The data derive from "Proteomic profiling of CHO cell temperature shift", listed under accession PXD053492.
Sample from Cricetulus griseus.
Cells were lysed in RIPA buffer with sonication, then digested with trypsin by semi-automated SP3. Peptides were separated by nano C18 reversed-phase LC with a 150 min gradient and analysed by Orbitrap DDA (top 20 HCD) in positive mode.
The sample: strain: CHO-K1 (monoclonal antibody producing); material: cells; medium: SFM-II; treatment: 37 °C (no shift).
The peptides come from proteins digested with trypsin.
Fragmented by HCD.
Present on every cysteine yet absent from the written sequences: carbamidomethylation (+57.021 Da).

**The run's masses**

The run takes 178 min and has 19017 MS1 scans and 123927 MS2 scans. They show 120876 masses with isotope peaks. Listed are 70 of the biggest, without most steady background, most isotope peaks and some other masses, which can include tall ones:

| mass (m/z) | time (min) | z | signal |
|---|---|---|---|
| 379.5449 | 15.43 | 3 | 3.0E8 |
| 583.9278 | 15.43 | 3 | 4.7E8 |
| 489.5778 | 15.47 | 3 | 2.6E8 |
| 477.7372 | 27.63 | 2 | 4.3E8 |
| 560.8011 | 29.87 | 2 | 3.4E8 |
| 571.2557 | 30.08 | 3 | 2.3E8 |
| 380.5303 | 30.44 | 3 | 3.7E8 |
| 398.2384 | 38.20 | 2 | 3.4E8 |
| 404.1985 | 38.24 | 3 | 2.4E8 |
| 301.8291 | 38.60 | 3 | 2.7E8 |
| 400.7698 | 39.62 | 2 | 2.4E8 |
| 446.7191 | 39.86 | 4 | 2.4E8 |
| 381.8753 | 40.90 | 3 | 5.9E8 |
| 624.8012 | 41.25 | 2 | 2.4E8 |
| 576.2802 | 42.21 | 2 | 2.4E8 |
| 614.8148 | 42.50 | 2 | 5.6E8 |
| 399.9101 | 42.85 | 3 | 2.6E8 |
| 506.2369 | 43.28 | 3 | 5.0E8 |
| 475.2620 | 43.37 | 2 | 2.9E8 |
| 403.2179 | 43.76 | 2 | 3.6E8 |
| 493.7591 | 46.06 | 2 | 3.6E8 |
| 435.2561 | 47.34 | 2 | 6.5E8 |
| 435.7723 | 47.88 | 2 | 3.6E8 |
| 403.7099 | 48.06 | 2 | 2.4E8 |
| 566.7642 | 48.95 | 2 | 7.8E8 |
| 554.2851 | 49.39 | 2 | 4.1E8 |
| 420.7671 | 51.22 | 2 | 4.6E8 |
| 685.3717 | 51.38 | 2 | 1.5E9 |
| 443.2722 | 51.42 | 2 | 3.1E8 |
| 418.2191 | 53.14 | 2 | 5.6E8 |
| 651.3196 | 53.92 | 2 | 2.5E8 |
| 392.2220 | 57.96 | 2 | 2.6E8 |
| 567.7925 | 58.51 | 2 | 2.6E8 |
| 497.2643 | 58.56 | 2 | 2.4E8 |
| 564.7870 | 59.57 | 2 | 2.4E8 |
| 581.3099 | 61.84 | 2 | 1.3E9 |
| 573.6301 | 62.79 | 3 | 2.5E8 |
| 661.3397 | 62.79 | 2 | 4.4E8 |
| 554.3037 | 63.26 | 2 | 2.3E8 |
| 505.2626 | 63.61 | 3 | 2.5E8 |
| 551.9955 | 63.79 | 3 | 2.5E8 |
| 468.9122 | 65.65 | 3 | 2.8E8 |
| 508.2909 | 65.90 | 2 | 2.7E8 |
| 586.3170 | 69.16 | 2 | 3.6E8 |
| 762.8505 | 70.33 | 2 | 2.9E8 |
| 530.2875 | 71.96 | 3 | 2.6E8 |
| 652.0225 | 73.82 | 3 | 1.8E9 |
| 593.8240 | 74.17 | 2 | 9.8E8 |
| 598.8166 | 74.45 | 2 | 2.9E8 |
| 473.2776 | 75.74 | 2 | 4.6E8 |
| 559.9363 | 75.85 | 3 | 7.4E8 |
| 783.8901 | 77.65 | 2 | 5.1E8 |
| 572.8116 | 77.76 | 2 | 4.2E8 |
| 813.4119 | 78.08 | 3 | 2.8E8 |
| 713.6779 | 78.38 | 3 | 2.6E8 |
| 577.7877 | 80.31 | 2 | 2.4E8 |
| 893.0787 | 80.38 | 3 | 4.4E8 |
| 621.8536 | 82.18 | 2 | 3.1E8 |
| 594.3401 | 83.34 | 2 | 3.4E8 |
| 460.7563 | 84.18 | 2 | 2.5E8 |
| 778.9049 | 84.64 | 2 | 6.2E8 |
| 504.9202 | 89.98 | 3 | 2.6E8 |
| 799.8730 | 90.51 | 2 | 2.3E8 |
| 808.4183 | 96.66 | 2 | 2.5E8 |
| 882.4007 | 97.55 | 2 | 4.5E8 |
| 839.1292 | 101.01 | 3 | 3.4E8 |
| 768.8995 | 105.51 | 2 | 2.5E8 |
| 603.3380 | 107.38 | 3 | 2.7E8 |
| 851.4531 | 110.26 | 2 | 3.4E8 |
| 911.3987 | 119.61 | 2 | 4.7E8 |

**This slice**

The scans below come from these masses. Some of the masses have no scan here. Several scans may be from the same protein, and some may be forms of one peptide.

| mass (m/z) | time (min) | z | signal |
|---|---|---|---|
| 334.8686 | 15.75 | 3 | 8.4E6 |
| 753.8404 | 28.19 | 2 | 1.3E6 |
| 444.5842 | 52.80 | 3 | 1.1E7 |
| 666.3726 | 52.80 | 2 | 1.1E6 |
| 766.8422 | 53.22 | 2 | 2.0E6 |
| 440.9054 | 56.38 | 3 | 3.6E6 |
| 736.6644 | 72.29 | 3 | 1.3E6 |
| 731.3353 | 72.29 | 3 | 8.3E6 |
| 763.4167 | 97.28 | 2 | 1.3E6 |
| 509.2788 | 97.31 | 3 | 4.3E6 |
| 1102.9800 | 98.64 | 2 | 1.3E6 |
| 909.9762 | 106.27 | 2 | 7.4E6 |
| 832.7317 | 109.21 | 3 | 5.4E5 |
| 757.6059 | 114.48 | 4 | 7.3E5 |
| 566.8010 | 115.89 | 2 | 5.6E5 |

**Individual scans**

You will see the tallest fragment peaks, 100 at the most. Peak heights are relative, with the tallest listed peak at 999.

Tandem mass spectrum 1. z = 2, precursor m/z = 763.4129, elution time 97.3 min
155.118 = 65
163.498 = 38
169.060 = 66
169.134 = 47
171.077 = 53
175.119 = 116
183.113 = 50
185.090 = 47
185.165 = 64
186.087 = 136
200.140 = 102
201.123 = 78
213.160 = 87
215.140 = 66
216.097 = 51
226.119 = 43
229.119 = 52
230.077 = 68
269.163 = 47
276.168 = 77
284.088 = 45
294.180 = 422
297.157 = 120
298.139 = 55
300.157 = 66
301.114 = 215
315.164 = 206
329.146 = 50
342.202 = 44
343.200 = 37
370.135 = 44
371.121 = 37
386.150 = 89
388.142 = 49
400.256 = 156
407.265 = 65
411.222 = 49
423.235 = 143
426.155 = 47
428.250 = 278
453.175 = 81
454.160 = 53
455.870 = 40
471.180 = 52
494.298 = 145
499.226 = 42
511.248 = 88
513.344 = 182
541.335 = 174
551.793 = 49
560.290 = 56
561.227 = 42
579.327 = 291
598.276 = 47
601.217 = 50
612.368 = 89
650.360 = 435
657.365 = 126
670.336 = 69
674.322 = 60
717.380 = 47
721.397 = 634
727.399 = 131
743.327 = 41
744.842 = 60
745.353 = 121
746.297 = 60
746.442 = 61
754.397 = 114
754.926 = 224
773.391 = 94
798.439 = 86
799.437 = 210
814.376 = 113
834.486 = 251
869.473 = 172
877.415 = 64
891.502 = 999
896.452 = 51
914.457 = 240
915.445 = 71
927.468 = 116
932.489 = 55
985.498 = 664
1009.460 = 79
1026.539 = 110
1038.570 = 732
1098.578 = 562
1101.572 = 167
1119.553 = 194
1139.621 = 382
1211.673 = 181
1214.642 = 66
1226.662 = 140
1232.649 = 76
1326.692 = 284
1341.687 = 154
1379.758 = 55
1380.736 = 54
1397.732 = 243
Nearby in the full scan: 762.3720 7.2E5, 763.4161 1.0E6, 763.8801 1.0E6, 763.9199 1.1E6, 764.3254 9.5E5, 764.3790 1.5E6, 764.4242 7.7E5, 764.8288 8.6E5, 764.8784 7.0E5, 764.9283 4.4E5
Ions assigned: 294.180 y2 | 407.265 y3 | 494.298 y4 | 657.365 y5 | 799.437 y7 | 914.457 y8 | 985.498 y9 | 1098.578 y10 | 1211.673 y11 | 1326.692 y12 | 1397.732 y13 | 200.140 b2 | 315.164 b3 | 428.250 b4 | 541.335 b5 | 612.368 b6 | 727.399 b7 | 798.439 b8 | 869.473 b9 | 1119.553 b11 | 560.290 b11^2 | 1232.649 b12 | 896.452 y8-18 | 183.113 b2-17 | 297.157 b3-18 | 298.139 b3-17 | 411.222 b4-17 | 1101.572 b11-18 | 1214.642 b12-18 | 400.256 a4 | 300.157 internal ADI | 329.146 internal ADAA | 342.202 internal DII
Candidate: KADIIADAAYSIFK
Match probability: 99%
Next best: none in contention
Source protein: Hydroxysteroid dehydrogenase-like protein 2 (I79_012714, G3HPK0)
Likely interfering peptide: ANDSTFGLAAGVFTR, 2+, precursor 763.88. Ions: 175.119 y1 | 186.087 b2 | 276.168 y2 | 301.114 b3 | 423.235 y3 | 579.327 y5 | 650.360 y6 | 721.397 y7 | 834.486 y8 | 891.502 y9 | 1038.570 y10 | 1139.621 y11 | 1341.687 y13

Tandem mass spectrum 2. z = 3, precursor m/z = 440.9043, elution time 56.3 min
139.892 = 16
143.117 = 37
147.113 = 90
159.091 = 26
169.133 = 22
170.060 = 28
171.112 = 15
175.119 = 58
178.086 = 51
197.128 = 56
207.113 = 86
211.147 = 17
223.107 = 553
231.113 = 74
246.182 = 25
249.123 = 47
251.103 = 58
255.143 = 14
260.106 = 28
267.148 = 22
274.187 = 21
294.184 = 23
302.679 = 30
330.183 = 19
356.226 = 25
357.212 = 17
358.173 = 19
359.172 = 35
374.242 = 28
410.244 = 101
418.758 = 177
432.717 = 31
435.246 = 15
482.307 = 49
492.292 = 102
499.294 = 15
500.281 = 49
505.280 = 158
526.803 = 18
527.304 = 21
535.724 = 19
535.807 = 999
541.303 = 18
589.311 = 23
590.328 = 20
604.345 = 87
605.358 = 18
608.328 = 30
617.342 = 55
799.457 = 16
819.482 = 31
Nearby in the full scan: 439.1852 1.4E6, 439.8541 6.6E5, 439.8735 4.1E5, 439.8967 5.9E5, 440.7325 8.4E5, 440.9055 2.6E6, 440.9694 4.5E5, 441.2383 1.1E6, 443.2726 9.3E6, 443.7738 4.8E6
Ions assigned: 175.119 y1 | 482.307 y4 | 418.758 y7^2 | 492.292 y8^2 | 535.807 y9^2 | 617.342 y10^2 | 251.103 b2 | 255.143 y2-17 | 819.482 y7-17 | 410.244 y7-17^2 | 526.803 y9-18^2 | 608.328 y10-18^2 | 223.107 a2 | 527.304 y9-18^2 iso1
Candidate: SYSFPTRPIPR
Match probability: 99%
Next best: none in contention
Source protein: Hypoxia-inducible factor 1-alpha inhibitor (A0A8C2MPU8)

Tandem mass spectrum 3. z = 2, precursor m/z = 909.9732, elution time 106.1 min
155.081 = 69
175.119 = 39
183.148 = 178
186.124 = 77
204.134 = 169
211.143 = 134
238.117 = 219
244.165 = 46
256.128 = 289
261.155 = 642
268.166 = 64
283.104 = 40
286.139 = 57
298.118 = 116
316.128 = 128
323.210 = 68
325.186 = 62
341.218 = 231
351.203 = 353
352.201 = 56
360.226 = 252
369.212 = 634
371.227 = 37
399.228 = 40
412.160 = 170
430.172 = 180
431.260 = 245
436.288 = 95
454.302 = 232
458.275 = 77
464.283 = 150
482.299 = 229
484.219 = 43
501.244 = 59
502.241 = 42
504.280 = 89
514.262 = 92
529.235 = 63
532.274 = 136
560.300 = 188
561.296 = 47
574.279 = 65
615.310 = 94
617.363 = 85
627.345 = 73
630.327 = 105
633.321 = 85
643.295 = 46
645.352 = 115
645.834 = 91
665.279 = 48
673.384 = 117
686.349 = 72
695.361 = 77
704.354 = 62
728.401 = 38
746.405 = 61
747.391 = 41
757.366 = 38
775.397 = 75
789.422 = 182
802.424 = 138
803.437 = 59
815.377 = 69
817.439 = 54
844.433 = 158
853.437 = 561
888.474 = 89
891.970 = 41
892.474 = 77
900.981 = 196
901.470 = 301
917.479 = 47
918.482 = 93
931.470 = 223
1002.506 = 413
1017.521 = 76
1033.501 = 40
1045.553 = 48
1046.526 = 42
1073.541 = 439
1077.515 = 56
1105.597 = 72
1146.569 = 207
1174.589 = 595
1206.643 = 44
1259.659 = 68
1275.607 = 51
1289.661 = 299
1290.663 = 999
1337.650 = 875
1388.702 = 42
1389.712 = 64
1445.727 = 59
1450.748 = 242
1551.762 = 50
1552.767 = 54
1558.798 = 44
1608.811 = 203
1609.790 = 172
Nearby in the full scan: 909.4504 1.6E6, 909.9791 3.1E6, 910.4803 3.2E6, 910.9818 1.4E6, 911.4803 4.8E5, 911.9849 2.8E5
Ions assigned: 204.134 y2 | 261.155 y3 | 360.226 y4 | 431.260 y5 | 560.300 y6 | 673.384 y7 | 802.424 y8 | 931.470 y9 | 1002.506 y10 | 1073.541 y11 | 1174.589 y12 | 1337.650 y13 | 1450.748 y14 | 1551.762 y15 | 1608.811 y16 | 853.437 y17^2 | 211.143 b2 | 268.166 b3 | 369.212 b4 | 482.299 b5 | 645.352 b6 | 746.405 b7 | 817.439 b8 | 888.474 b9 | 1017.521 b10 | 1146.569 b11 | 1259.659 b12 | 1388.702 b13 | 1558.798 b15 | 186.124 y2-18 | 844.433 y17-18^2 | 351.203 b4-18 | 464.283 b5-18 | 627.345 b6-18 | 728.401 b7-18 | 183.148 a2 | 341.218 a4 | 454.302 a5 | 617.363 a6 | 900.981 parent-18^2 | 901.470 parent-17^2 | 155.081 internal PG | 238.117 internal PGT-18 | 256.128 internal PGT | 532.274 internal PGTIY | 633.321 internal PGTIYT | 1389.712 b13 iso1 | 1552.767 y15 iso1
Candidate: LPGTIYTAAEEIEAVGGK
Match probability: 99%
Next best: none in contention
Source protein: Hydroxysteroid dehydrogenase-like protein 2 (I79_012714, G3HPK0)
Likely interfering peptide: EWNVPFQQPSFPSVR, 2+, precursor 909.45. Ions: 175.119 y1 | 316.128 b2 | 430.172 b3 | 529.235 b4 | 789.422 y7 | 917.479 y8 | 1289.661 y11

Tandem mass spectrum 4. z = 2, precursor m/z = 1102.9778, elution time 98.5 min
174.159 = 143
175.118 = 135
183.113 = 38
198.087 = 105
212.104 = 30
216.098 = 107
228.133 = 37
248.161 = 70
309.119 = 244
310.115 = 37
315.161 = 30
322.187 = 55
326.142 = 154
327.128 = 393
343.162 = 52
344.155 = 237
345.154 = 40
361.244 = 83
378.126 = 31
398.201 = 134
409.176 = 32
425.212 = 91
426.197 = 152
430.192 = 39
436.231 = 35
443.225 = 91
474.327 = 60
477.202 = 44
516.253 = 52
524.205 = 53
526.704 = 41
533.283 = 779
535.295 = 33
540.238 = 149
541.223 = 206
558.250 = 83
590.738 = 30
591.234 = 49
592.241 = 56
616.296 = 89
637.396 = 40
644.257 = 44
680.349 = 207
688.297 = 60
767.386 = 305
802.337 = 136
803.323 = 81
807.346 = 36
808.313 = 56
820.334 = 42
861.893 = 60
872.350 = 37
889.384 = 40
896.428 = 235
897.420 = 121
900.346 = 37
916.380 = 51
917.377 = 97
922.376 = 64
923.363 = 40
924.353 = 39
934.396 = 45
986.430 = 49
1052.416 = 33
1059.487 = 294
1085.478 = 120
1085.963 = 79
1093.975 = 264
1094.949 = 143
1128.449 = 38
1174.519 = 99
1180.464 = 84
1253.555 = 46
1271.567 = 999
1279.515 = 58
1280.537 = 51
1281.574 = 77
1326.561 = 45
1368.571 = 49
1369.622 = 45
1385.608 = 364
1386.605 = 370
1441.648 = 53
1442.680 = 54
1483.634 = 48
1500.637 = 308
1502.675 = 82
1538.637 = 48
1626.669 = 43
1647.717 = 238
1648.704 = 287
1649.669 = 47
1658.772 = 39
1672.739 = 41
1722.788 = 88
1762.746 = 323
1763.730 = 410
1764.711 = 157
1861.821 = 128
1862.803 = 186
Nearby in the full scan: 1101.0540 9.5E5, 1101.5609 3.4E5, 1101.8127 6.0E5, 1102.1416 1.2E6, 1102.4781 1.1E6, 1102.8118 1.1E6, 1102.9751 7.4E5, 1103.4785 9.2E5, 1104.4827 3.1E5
Ions assigned: 175.118 y1 | 322.187 y2 | 436.231 y3 | 533.283 y4 | 680.349 y5 | 767.386 y6 | 896.428 y7 | 1059.487 y8 | 1174.519 y9 | 1271.567 y10 | 1385.608 y11 | 1500.637 y12 | 1647.717 y13 | 1762.746 y14 | 1861.821 y15 | 216.098 b2 | 344.155 b3 | 443.225 b4 | 558.250 b5 | 820.334 b7 | 934.396 b8 | 516.253 y4-17 | 1253.555 y10-18 | 1368.571 y11-17 | 986.430 y16-18^2 | 198.087 b2-18 | 326.142 b3-18 | 327.128 b3-17 | 425.212 b4-18 | 426.197 b4-17 | 540.238 b5-18 | 541.223 b5-17 | 688.297 b6-17 | 802.337 b7-18 | 803.323 b7-17 | 916.380 b8-18 | 1128.449 b10-18 | 1093.975 parent-18^2 | 212.104 internal NP | 228.133 internal QV | 343.162 internal QVD | 378.126 internal DFD | 430.192 internal SQVD | 1386.605 y11 iso1
Candidate: QSQVDFDNPDYESFPNFR
Match probability: 99%
Next best: none in contention
Source protein: Hypoxia-inducible factor 1-alpha inhibitor (A0A8C2MPU8)

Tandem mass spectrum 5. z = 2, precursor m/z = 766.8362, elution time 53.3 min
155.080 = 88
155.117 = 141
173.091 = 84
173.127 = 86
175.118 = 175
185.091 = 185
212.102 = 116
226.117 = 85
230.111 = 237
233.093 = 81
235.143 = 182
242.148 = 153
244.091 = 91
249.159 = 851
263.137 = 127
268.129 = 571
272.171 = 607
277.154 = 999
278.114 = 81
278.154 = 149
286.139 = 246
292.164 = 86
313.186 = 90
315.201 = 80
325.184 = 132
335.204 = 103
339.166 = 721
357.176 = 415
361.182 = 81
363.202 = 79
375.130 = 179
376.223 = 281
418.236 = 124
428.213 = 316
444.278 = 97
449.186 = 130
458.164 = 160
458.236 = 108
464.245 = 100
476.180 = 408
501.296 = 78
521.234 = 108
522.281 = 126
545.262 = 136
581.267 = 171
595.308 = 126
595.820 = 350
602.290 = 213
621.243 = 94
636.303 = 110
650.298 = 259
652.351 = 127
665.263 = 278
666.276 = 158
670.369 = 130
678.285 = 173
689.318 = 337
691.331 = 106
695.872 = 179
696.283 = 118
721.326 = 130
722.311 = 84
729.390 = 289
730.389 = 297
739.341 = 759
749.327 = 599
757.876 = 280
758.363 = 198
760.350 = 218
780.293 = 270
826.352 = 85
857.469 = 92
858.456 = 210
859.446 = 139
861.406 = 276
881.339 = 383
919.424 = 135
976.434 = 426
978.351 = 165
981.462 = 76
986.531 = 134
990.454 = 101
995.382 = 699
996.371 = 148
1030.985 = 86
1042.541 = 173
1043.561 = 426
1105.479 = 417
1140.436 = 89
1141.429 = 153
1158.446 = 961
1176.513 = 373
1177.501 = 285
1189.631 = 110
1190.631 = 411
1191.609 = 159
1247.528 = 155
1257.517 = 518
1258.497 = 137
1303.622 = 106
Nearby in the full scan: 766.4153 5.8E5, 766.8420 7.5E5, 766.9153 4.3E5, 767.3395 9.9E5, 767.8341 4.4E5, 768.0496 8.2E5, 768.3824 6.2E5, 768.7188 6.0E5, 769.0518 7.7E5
Ions assigned: 175.118 y1 | 272.171 y2 | 458.236 y4 | 545.262 y5 | 602.290 y6 | 689.318 y7 | 760.350 y8 | 861.406 y9 | 976.434 y10 | 1105.479 y11 | 1176.513 y12 | 1247.528 y13 | 185.091 b2 | 286.139 b3 | 357.176 b4 | 428.213 b5 | 268.129 b3-18 | 339.166 b4-18 | 826.352 b9-18
Candidate: [Acetyl]-AATAAEDTASGSGEPR
Match probability: 90%
Next best: none in contention
Source protein: Hypoxia-inducible factor 1-alpha inhibitor (A0A8C2MPU8)

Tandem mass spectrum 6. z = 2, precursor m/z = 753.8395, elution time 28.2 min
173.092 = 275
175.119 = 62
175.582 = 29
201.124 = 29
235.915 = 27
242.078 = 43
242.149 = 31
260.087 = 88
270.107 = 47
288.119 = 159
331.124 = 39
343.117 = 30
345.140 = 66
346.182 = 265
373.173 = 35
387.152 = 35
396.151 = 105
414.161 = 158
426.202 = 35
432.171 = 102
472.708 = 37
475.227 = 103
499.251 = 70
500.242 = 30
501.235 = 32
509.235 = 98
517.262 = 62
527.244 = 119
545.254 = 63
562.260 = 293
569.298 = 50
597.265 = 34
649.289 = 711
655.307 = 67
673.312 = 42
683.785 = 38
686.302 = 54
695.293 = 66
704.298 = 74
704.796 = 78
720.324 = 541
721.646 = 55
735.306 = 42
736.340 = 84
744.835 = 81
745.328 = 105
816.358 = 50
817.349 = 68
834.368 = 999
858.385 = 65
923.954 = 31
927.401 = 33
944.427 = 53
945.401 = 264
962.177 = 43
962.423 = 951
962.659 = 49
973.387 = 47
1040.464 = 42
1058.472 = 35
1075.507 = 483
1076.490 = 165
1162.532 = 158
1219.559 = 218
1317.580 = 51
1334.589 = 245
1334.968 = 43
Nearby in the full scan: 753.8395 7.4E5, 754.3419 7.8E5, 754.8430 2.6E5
Ions assigned: 175.119 y1 | 346.182 y3 | 475.227 y4 | 562.260 y5 | 649.289 y6 | 720.324 y7 | 834.368 y8 | 962.423 y9 | 1075.507 y10 | 1162.532 y11 | 1219.559 y12 | 1334.589 y13 | 173.092 b2 | 288.119 b3 | 345.140 b4 | 432.171 b5 | 545.254 b6 | 673.312 b7 | 858.385 b9 | 816.358 y8-18 | 817.349 y8-17 | 944.427 y9-18 | 945.401 y9-17 | 472.708 y9-18^2 | 1058.472 y10-17 | 1317.580 y13-17 | 270.107 b3-18 | 414.161 b5-18 | 527.244 b6-18 | 655.307 b7-18 | 927.401 b10-18 | 517.262 a6 | 744.835 parent-18^2 | 745.328 parent-17^2 | 201.124 internal SL | 242.078 internal DGS-18 | 242.149 internal LQ | 260.087 internal DGS | 331.124 internal ADGS | 373.173 internal DGSL
Candidate: TADGSLQNASSEGNR
Match probability: 99%
Next best: none in contention
Source protein: Fragile X messenger ribonucleoprotein 1 (Fmr1, A0A9J7GL50)

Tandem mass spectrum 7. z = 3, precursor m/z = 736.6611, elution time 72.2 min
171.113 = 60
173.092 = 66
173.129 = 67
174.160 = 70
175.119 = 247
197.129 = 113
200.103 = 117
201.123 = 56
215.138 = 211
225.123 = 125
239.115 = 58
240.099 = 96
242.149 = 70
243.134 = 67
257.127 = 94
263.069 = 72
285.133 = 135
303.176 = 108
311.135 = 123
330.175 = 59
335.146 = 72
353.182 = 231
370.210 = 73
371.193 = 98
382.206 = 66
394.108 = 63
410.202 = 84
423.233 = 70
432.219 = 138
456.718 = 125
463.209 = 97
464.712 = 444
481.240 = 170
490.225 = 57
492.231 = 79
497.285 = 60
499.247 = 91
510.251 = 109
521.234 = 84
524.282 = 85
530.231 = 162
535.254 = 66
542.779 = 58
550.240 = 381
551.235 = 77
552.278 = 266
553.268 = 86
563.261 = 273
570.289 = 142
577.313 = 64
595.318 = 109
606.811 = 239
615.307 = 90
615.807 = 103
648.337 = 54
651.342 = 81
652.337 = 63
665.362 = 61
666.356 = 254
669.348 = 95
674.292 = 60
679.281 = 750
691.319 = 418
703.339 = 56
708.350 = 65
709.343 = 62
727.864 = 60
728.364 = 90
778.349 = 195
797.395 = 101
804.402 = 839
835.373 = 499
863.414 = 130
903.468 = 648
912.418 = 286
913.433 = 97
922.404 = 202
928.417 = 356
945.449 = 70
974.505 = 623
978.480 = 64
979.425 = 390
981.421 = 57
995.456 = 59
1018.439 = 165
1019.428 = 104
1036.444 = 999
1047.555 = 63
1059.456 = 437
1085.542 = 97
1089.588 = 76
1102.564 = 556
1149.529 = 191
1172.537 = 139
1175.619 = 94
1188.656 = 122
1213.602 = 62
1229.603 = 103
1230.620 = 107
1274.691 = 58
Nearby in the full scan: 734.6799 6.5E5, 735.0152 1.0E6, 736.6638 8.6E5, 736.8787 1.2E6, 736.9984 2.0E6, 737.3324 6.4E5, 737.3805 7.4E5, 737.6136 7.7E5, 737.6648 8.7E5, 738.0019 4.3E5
Ions assigned: 175.119 y1 | 335.146 y2 | 463.209 y3 | 550.240 y4 | 679.281 y5 | 778.349 y6 | 835.373 y7 | 922.404 y8 | 979.425 y9 | 1036.444 y10 | 1149.529 y11 | 173.092 b2 | 423.233 b4 | 524.282 b5 | 595.318 b6 | 666.356 b7 | 797.395 b8 | 912.418 b9 | 456.718 b9^2 | 1059.456 b10 | 530.231 b10^2 | 1172.537 b11 | 1019.428 y10-17 | 577.313 b6-18 | 995.456 b10-64 | 928.417 b19-18^2 | 171.113 internal LG | 239.115 internal HT | 263.069 internal DM[Oxidation] | 394.108 internal MDM[Oxidation]
Candidate: TAIHTAAMDM[Oxidation]LGGSGVESQCR
Match probability: 70%
Next best: TAIHTAAM[Oxidation]DMLGGSGVESQCR 30%
Source protein: Hydroxysteroid dehydrogenase-like protein 2 (I79_012714, G3HPK0)

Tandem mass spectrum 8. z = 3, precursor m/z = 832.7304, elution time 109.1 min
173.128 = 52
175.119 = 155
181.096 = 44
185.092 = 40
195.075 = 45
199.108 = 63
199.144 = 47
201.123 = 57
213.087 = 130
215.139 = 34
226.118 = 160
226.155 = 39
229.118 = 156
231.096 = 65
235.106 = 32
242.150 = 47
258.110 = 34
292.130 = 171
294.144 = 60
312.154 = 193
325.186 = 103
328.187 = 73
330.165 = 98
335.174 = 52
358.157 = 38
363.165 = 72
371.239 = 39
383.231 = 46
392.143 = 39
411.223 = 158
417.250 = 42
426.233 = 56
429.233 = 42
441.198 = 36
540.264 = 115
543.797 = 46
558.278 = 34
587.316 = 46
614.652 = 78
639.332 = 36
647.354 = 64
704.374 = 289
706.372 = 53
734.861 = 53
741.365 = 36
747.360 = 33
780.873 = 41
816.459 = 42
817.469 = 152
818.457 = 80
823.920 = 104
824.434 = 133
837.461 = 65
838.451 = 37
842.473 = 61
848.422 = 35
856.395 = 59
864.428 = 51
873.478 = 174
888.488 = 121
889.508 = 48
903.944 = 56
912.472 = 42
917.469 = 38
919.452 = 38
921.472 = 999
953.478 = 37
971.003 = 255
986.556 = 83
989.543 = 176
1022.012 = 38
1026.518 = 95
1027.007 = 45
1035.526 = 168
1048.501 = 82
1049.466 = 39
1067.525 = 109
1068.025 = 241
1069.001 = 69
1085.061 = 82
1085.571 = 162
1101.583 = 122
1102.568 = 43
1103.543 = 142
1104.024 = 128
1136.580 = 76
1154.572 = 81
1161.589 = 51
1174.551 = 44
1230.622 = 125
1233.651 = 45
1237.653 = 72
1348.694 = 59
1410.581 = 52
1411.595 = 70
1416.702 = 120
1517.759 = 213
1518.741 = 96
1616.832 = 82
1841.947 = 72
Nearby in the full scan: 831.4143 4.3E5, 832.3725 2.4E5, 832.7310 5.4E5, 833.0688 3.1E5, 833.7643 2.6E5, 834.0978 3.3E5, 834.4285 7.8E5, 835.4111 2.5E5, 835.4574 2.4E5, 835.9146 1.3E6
Ions assigned: 175.119 y1 | 417.250 y3 | 647.354 y5 | 704.374 y6 | 817.469 y7 | 888.488 y8 | 989.543 y9 | 543.797 y10^2 | 1233.651 y11 | 1348.694 y12 | 1067.525 y19^2 | 292.130 b3 | 363.165 b4 | 1410.581 b13 | 335.174 a4 | 1068.025 y19^2 iso1 | 1411.595 b13 iso1
Candidate: AGYAGEDCPKVDFPTAIGMVLER
Match probability: 99%
Next best: none in contention
Source protein: Actin-like protein 6A (Actl6a, G3I1D2)

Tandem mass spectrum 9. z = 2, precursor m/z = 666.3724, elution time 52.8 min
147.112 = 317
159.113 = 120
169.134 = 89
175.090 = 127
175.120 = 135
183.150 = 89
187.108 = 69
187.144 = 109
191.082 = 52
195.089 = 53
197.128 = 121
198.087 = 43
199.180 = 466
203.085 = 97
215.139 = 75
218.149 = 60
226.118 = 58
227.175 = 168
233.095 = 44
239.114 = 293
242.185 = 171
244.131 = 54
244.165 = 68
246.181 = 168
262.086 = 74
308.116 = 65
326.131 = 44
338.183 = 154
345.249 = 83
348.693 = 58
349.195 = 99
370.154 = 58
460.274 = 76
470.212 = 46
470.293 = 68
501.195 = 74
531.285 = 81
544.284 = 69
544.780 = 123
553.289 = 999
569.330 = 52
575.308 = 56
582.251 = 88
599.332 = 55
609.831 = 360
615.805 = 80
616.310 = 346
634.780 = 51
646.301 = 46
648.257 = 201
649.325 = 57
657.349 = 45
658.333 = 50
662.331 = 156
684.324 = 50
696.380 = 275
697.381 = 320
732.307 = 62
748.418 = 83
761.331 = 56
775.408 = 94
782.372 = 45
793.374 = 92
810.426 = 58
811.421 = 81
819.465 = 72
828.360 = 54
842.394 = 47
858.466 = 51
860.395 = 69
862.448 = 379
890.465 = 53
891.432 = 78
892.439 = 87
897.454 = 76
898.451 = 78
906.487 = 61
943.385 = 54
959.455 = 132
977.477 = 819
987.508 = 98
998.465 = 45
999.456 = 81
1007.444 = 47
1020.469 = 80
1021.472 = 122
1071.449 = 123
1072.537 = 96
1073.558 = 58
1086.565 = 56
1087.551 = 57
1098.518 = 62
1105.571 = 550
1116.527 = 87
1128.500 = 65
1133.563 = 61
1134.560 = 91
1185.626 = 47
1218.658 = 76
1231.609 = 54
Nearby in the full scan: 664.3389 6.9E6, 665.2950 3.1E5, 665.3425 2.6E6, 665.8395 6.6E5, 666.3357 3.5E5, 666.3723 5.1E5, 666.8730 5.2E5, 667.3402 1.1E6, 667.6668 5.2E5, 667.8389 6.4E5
Ions assigned: 147.112 y1 | 246.181 y2 | 345.249 y3 | 460.274 y4 | 575.308 y5 | 662.331 y6 | 775.408 y7 | 862.448 y8 | 977.477 y9 | 1105.571 y10 | 553.289 y10^2 | 1218.658 y11 | 609.831 y11^2 | 227.175 b2 | 470.293 b4 | 987.508 b9 | 1086.565 b10 | 1185.626 b11 | 959.455 y9-18 | 1087.551 y10-18 | 544.284 y10-18^2 | 544.780 y10-17^2 | 199.180 a2 | 242.185 internal LK
Candidate: ILKDSLSDDVVK
Match probability: 99%
Next best: none in contention
Source protein: Hydroxysteroid dehydrogenase-like protein 2 (I79_012714, G3HPK0)

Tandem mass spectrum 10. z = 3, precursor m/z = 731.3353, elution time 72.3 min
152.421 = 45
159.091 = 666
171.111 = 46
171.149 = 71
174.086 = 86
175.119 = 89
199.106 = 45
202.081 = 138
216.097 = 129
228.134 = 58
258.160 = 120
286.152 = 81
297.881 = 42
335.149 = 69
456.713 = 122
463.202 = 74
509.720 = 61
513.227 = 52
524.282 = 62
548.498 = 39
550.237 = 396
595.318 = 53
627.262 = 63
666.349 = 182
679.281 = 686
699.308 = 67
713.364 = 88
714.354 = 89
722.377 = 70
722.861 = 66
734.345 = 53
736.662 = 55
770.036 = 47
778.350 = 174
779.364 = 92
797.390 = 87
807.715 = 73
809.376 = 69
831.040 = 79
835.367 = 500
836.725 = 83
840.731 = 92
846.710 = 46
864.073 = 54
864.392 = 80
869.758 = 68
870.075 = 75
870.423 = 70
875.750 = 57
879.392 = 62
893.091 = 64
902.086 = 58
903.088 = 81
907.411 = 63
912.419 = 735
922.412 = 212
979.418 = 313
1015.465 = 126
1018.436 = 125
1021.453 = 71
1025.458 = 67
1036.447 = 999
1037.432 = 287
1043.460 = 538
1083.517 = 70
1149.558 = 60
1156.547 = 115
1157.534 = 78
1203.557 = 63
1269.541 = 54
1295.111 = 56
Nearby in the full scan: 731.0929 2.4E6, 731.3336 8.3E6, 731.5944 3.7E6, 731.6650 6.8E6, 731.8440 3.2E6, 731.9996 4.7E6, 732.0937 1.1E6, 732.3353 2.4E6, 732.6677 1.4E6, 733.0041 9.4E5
Ions assigned: 175.119 y1 | 335.149 y2 | 463.202 y3 | 550.237 y4 | 679.281 y5 | 778.350 y6 | 835.367 y7 | 922.412 y8 | 979.418 y9 | 1036.447 y10 | 524.282 b5 | 595.318 b6 | 666.349 b7 | 797.390 b8 | 912.419 b9 | 456.713 b9^2 | 1043.460 b10 | 1156.547 b11 | 1018.436 y10-18 | 509.720 y10-18^2 | 1025.458 b10-18 | 513.227 b10-18^2 | 1015.465 a10 | 171.111 internal LG | 202.081 internal GGS | 216.097 internal SQ | 228.134 internal LGG
Candidate: TAIHTAAMDMLGGSGVESQCR
Match probability: 99%
Next best: none in contention
Source protein: Hydroxysteroid dehydrogenase-like protein 2 (I79_012714, G3HPK0)

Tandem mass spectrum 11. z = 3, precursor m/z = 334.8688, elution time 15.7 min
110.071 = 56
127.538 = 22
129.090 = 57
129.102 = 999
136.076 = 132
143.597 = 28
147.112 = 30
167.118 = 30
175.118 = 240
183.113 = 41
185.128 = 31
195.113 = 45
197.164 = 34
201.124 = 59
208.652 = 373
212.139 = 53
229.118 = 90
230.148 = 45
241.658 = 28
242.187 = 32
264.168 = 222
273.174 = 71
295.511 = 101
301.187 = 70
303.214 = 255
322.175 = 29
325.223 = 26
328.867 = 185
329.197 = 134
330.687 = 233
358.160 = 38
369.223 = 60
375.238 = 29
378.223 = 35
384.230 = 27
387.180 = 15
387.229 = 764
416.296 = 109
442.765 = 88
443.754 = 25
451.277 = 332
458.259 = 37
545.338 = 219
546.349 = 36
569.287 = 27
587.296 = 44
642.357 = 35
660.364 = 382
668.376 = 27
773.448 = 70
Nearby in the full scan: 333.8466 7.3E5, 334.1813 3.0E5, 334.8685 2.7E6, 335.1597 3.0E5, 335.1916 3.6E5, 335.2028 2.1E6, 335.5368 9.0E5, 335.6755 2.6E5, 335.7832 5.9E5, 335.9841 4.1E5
Ions assigned: 175.118 y1 | 303.214 y2 | 416.296 y3 | 208.652 y3^2 | 545.338 y4 | 273.174 y4^2 | 660.364 y5 | 330.687 y5^2 | 773.448 y6 | 387.229 y6^2 | 451.277 y7^2 | 301.187 y7^3 | 230.148 b2 | 458.259 b4 | 587.296 b5 | 143.597 y2-17^2 | 264.168 y4-18^2 | 642.357 y5-18 | 322.175 y5-17^2 | 378.223 y6-18^2 | 442.765 y7-17^2 | 212.139 b2-18 | 325.223 b3-18 | 569.287 b5-18 | 328.867 parent-18^3 | 329.197 parent-17^3 | 201.124 internal LD-28 | 229.118 internal LD | 242.187 internal KL | 358.160 internal LDE
Candidate: TKLDELKR
Match probability: 90%
Next best: none in contention
Source protein: Nucleobindin 2 (A0A8C2LRY5)

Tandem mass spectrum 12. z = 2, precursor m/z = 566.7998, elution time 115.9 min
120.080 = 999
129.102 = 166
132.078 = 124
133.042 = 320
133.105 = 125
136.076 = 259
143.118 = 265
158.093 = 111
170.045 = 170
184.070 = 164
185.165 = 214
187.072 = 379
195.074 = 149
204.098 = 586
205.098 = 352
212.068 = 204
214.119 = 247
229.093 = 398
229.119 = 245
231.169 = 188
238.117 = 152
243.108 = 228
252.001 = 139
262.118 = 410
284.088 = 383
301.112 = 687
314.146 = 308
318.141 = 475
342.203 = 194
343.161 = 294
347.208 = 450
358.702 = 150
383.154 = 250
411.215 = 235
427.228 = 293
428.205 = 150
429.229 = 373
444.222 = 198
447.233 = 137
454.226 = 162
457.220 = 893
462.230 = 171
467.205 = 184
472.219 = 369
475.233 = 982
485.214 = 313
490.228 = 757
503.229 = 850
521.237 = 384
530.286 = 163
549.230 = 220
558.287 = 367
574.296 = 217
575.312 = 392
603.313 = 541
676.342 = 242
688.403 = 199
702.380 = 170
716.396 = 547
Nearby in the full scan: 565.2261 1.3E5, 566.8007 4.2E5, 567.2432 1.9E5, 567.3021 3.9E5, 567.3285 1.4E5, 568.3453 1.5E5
Ions assigned: 204.098 y2 | 318.141 y3 | 530.286 y5 | 205.098 b2 | 262.118 b3 | 490.228 b5 | 603.313 b6 | 716.396 b7 | 187.072 y2-17 | 301.112 y3-17 | 472.219 b5-18 | 688.403 a7 | 558.287 parent-17^2 | 342.203 internal IDI | 343.161 internal GGID | 120.080 imm F
Candidate: FGGIDILVNNA
Match probability: 99%
Next best: none in contention
Source protein: Hydroxysteroid dehydrogenase-like protein 2 (I79_012714, G3HPK0)

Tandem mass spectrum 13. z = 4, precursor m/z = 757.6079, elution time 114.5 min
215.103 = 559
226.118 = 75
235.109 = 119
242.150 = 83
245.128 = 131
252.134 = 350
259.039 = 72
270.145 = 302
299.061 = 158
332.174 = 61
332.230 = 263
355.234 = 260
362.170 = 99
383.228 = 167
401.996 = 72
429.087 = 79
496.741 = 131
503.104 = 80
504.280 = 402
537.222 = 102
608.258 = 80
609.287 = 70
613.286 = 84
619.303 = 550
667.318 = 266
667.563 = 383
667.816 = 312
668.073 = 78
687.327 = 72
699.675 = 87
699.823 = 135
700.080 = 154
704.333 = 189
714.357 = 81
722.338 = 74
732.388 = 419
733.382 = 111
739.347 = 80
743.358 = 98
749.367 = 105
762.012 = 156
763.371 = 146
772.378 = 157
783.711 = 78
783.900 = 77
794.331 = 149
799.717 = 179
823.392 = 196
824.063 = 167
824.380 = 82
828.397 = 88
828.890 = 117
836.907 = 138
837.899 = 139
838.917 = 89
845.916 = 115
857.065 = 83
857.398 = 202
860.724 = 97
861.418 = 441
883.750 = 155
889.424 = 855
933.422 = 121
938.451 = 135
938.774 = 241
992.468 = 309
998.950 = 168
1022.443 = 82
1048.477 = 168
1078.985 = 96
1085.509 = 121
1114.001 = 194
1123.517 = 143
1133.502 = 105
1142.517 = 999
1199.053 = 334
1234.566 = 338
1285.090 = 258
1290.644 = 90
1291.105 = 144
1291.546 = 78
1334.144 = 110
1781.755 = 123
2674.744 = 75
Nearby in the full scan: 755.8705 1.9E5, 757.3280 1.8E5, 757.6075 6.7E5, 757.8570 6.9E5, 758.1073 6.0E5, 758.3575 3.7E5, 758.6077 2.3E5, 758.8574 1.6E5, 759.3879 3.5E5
Ions assigned: 332.230 y3 | 504.280 y5 | 619.303 y6 | 732.388 y7 | 861.418 y8 | 992.468 y9 | 496.741 y9^2 | 1123.517 y10 | 998.950 y18^2 | 1048.477 y19^2 | 1114.001 y20^2 | 1142.517 y21^2 | 762.012 y21^3 | 1199.053 y22^2 | 799.717 y22^3 | 1234.566 y23^2 | 823.392 y23^3 | 1285.090 y24^2 | 857.065 y24^3 | 889.424 y25^3 | 667.318 y25^4 | 938.451 y26^3 | 215.103 b2 | 362.170 b3 | 1291.105 b24^2 | 933.422 y17-18^2 | 1133.502 y21-18^2 | 613.286 b6-18 | 242.150 internal AIG | 245.128 internal FP | 252.134 internal PTA-18 | 270.145 internal PTA | 383.228 internal PTAI | 667.563 y25^4 iso1 | 667.816 y25^4 iso2 | 668.073 y25^4 iso3 | 857.398 y24^3 iso1
Candidate: VDFPTAIGMVLERDDGSTMMEIDGDKGK
Match probability: 99%
Next best: none in contention
Source protein: Actin-like protein 6A (Actl6a, G3I1D2)

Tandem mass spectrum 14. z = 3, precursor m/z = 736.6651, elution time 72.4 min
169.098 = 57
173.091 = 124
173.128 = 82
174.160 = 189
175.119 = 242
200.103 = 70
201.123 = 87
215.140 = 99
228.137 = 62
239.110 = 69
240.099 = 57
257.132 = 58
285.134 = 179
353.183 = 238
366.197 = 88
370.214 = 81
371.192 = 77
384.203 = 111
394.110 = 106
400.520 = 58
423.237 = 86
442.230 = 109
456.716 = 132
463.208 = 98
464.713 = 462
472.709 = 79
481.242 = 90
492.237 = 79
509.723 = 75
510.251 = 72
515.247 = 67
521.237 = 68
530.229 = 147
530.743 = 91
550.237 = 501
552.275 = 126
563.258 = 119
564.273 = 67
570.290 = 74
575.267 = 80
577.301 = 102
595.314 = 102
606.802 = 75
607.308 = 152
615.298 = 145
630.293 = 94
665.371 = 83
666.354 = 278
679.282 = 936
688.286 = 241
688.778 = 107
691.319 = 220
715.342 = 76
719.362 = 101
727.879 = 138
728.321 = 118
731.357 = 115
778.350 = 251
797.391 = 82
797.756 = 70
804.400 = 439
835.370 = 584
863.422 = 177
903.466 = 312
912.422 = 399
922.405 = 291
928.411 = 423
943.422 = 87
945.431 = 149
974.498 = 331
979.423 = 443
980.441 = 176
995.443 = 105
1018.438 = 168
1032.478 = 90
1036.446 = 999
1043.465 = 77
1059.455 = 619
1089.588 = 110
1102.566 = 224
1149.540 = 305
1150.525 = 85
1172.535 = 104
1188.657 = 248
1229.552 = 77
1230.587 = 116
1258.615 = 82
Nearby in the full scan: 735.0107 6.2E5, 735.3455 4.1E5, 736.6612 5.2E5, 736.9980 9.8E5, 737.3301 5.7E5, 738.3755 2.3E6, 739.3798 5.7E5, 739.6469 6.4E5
Relative to scan 10, this peptide measures about 15.99 Da heavier. The peaks in common include scan 10's y3, y4, y5, y6, y7, y8, y9 and y10. Shifted by that mass: scan 10's b10 to 1059.455, b11 to 1172.535.
Ions assigned: 175.119 y1 | 463.208 y3 | 550.237 y4 | 679.282 y5 | 778.350 y6 | 835.370 y7 | 922.405 y8 | 979.423 y9 | 1036.446 y10 | 1149.540 y11 | 575.267 y11^2 | 1018.438 y19^2 | 173.091 b2 | 423.237 b4 | 595.314 b6 | 666.354 b7 | 797.391 b8 | 912.422 b9 | 456.716 b9^2 | 1059.455 b10 | 530.229 b10^2 | 1172.535 b11 | 1229.552 b12 | 509.723 y10-18^2 | 577.301 b6-18 | 928.411 b19-18^2 | 394.110 internal MDM[Oxidation]
Candidate: TAIHTAAMDM[Oxidation]LGGSGVESQCR
Match probability: 85%
Next best: TAIHTAAM[Oxidation]DMLGGSGVESQCR 10%
Source protein: Hydroxysteroid dehydrogenase-like protein 2 (I79_012714, G3HPK0)

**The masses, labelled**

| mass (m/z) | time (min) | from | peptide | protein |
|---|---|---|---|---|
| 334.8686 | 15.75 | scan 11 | TKLDELKR | Nucleobindin 2 (A0A8C2LRY5) |
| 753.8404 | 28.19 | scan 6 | TADGSLQNASSEGNR | Fmr1 |
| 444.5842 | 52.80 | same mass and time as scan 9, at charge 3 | ILKDSLSDDVVK | Hydroxysteroid dehydrogenase-like protein 2 (G3HPK0) |
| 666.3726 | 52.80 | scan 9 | ILKDSLSDDVVK | Hydroxysteroid dehydrogenase-like protein 2 (G3HPK0) |
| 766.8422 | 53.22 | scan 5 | [Acetyl]-AATAAEDTASGSGEPR | Hypoxia-inducible factor 1-alpha inhibitor (A0A8C2MPU8) |
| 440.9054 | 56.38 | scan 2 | SYSFPTRPIPR | Hypoxia-inducible factor 1-alpha inhibitor (A0A8C2MPU8) |
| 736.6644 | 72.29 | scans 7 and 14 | TAIHTAAMDM[Oxidation]LGGSGVESQCR (site uncertain) | Hydroxysteroid dehydrogenase-like protein 2 (G3HPK0) |
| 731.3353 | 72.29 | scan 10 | TAIHTAAMDMLGGSGVESQCR | Hydroxysteroid dehydrogenase-like protein 2 (G3HPK0) |
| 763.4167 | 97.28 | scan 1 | KADIIADAAYSIFK | Hydroxysteroid dehydrogenase-like protein 2 (G3HPK0) |
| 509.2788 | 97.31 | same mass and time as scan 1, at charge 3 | KADIIADAAYSIFK | Hydroxysteroid dehydrogenase-like protein 2 (G3HPK0) |
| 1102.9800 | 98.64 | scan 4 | QSQVDFDNPDYESFPNFR | Hypoxia-inducible factor 1-alpha inhibitor (A0A8C2MPU8) |
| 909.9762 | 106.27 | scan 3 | LPGTIYTAAEEIEAVGGK | Hydroxysteroid dehydrogenase-like protein 2 (G3HPK0) |
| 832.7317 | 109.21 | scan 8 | AGYAGEDCPKVDFPTAIGMVLER | Actl6a |
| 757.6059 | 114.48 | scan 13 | VDFPTAIGMVLERDDGSTMMEIDGDKGK | Actl6a |
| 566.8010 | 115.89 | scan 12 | FGGIDILVNNA | Hydroxysteroid dehydrogenase-like protein 2 (G3HPK0) |

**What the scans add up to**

- Scans 1, 3, 7, 9, 10, 12 and 14: 5 peptides of Hydroxysteroid dehydrogenase-like protein 2 (I79_012714, G3HPK0). These scans cover residues 50-67, 92-102, 199-233 and 413-424 of its 515 residues.
- Scans 2, 4 and 5: 3 peptides of Hypoxia-inducible factor 1-alpha inhibitor (A0A8C2MPU8). These scans cover residues 2-17, 34-44 and 239-256 of its 349 residues.
- Scans 8 and 13: 2 peptides of Actin-like protein 6A (Actl6a, G3I1D2). These scans cover residues 25-62 of its 429 residues.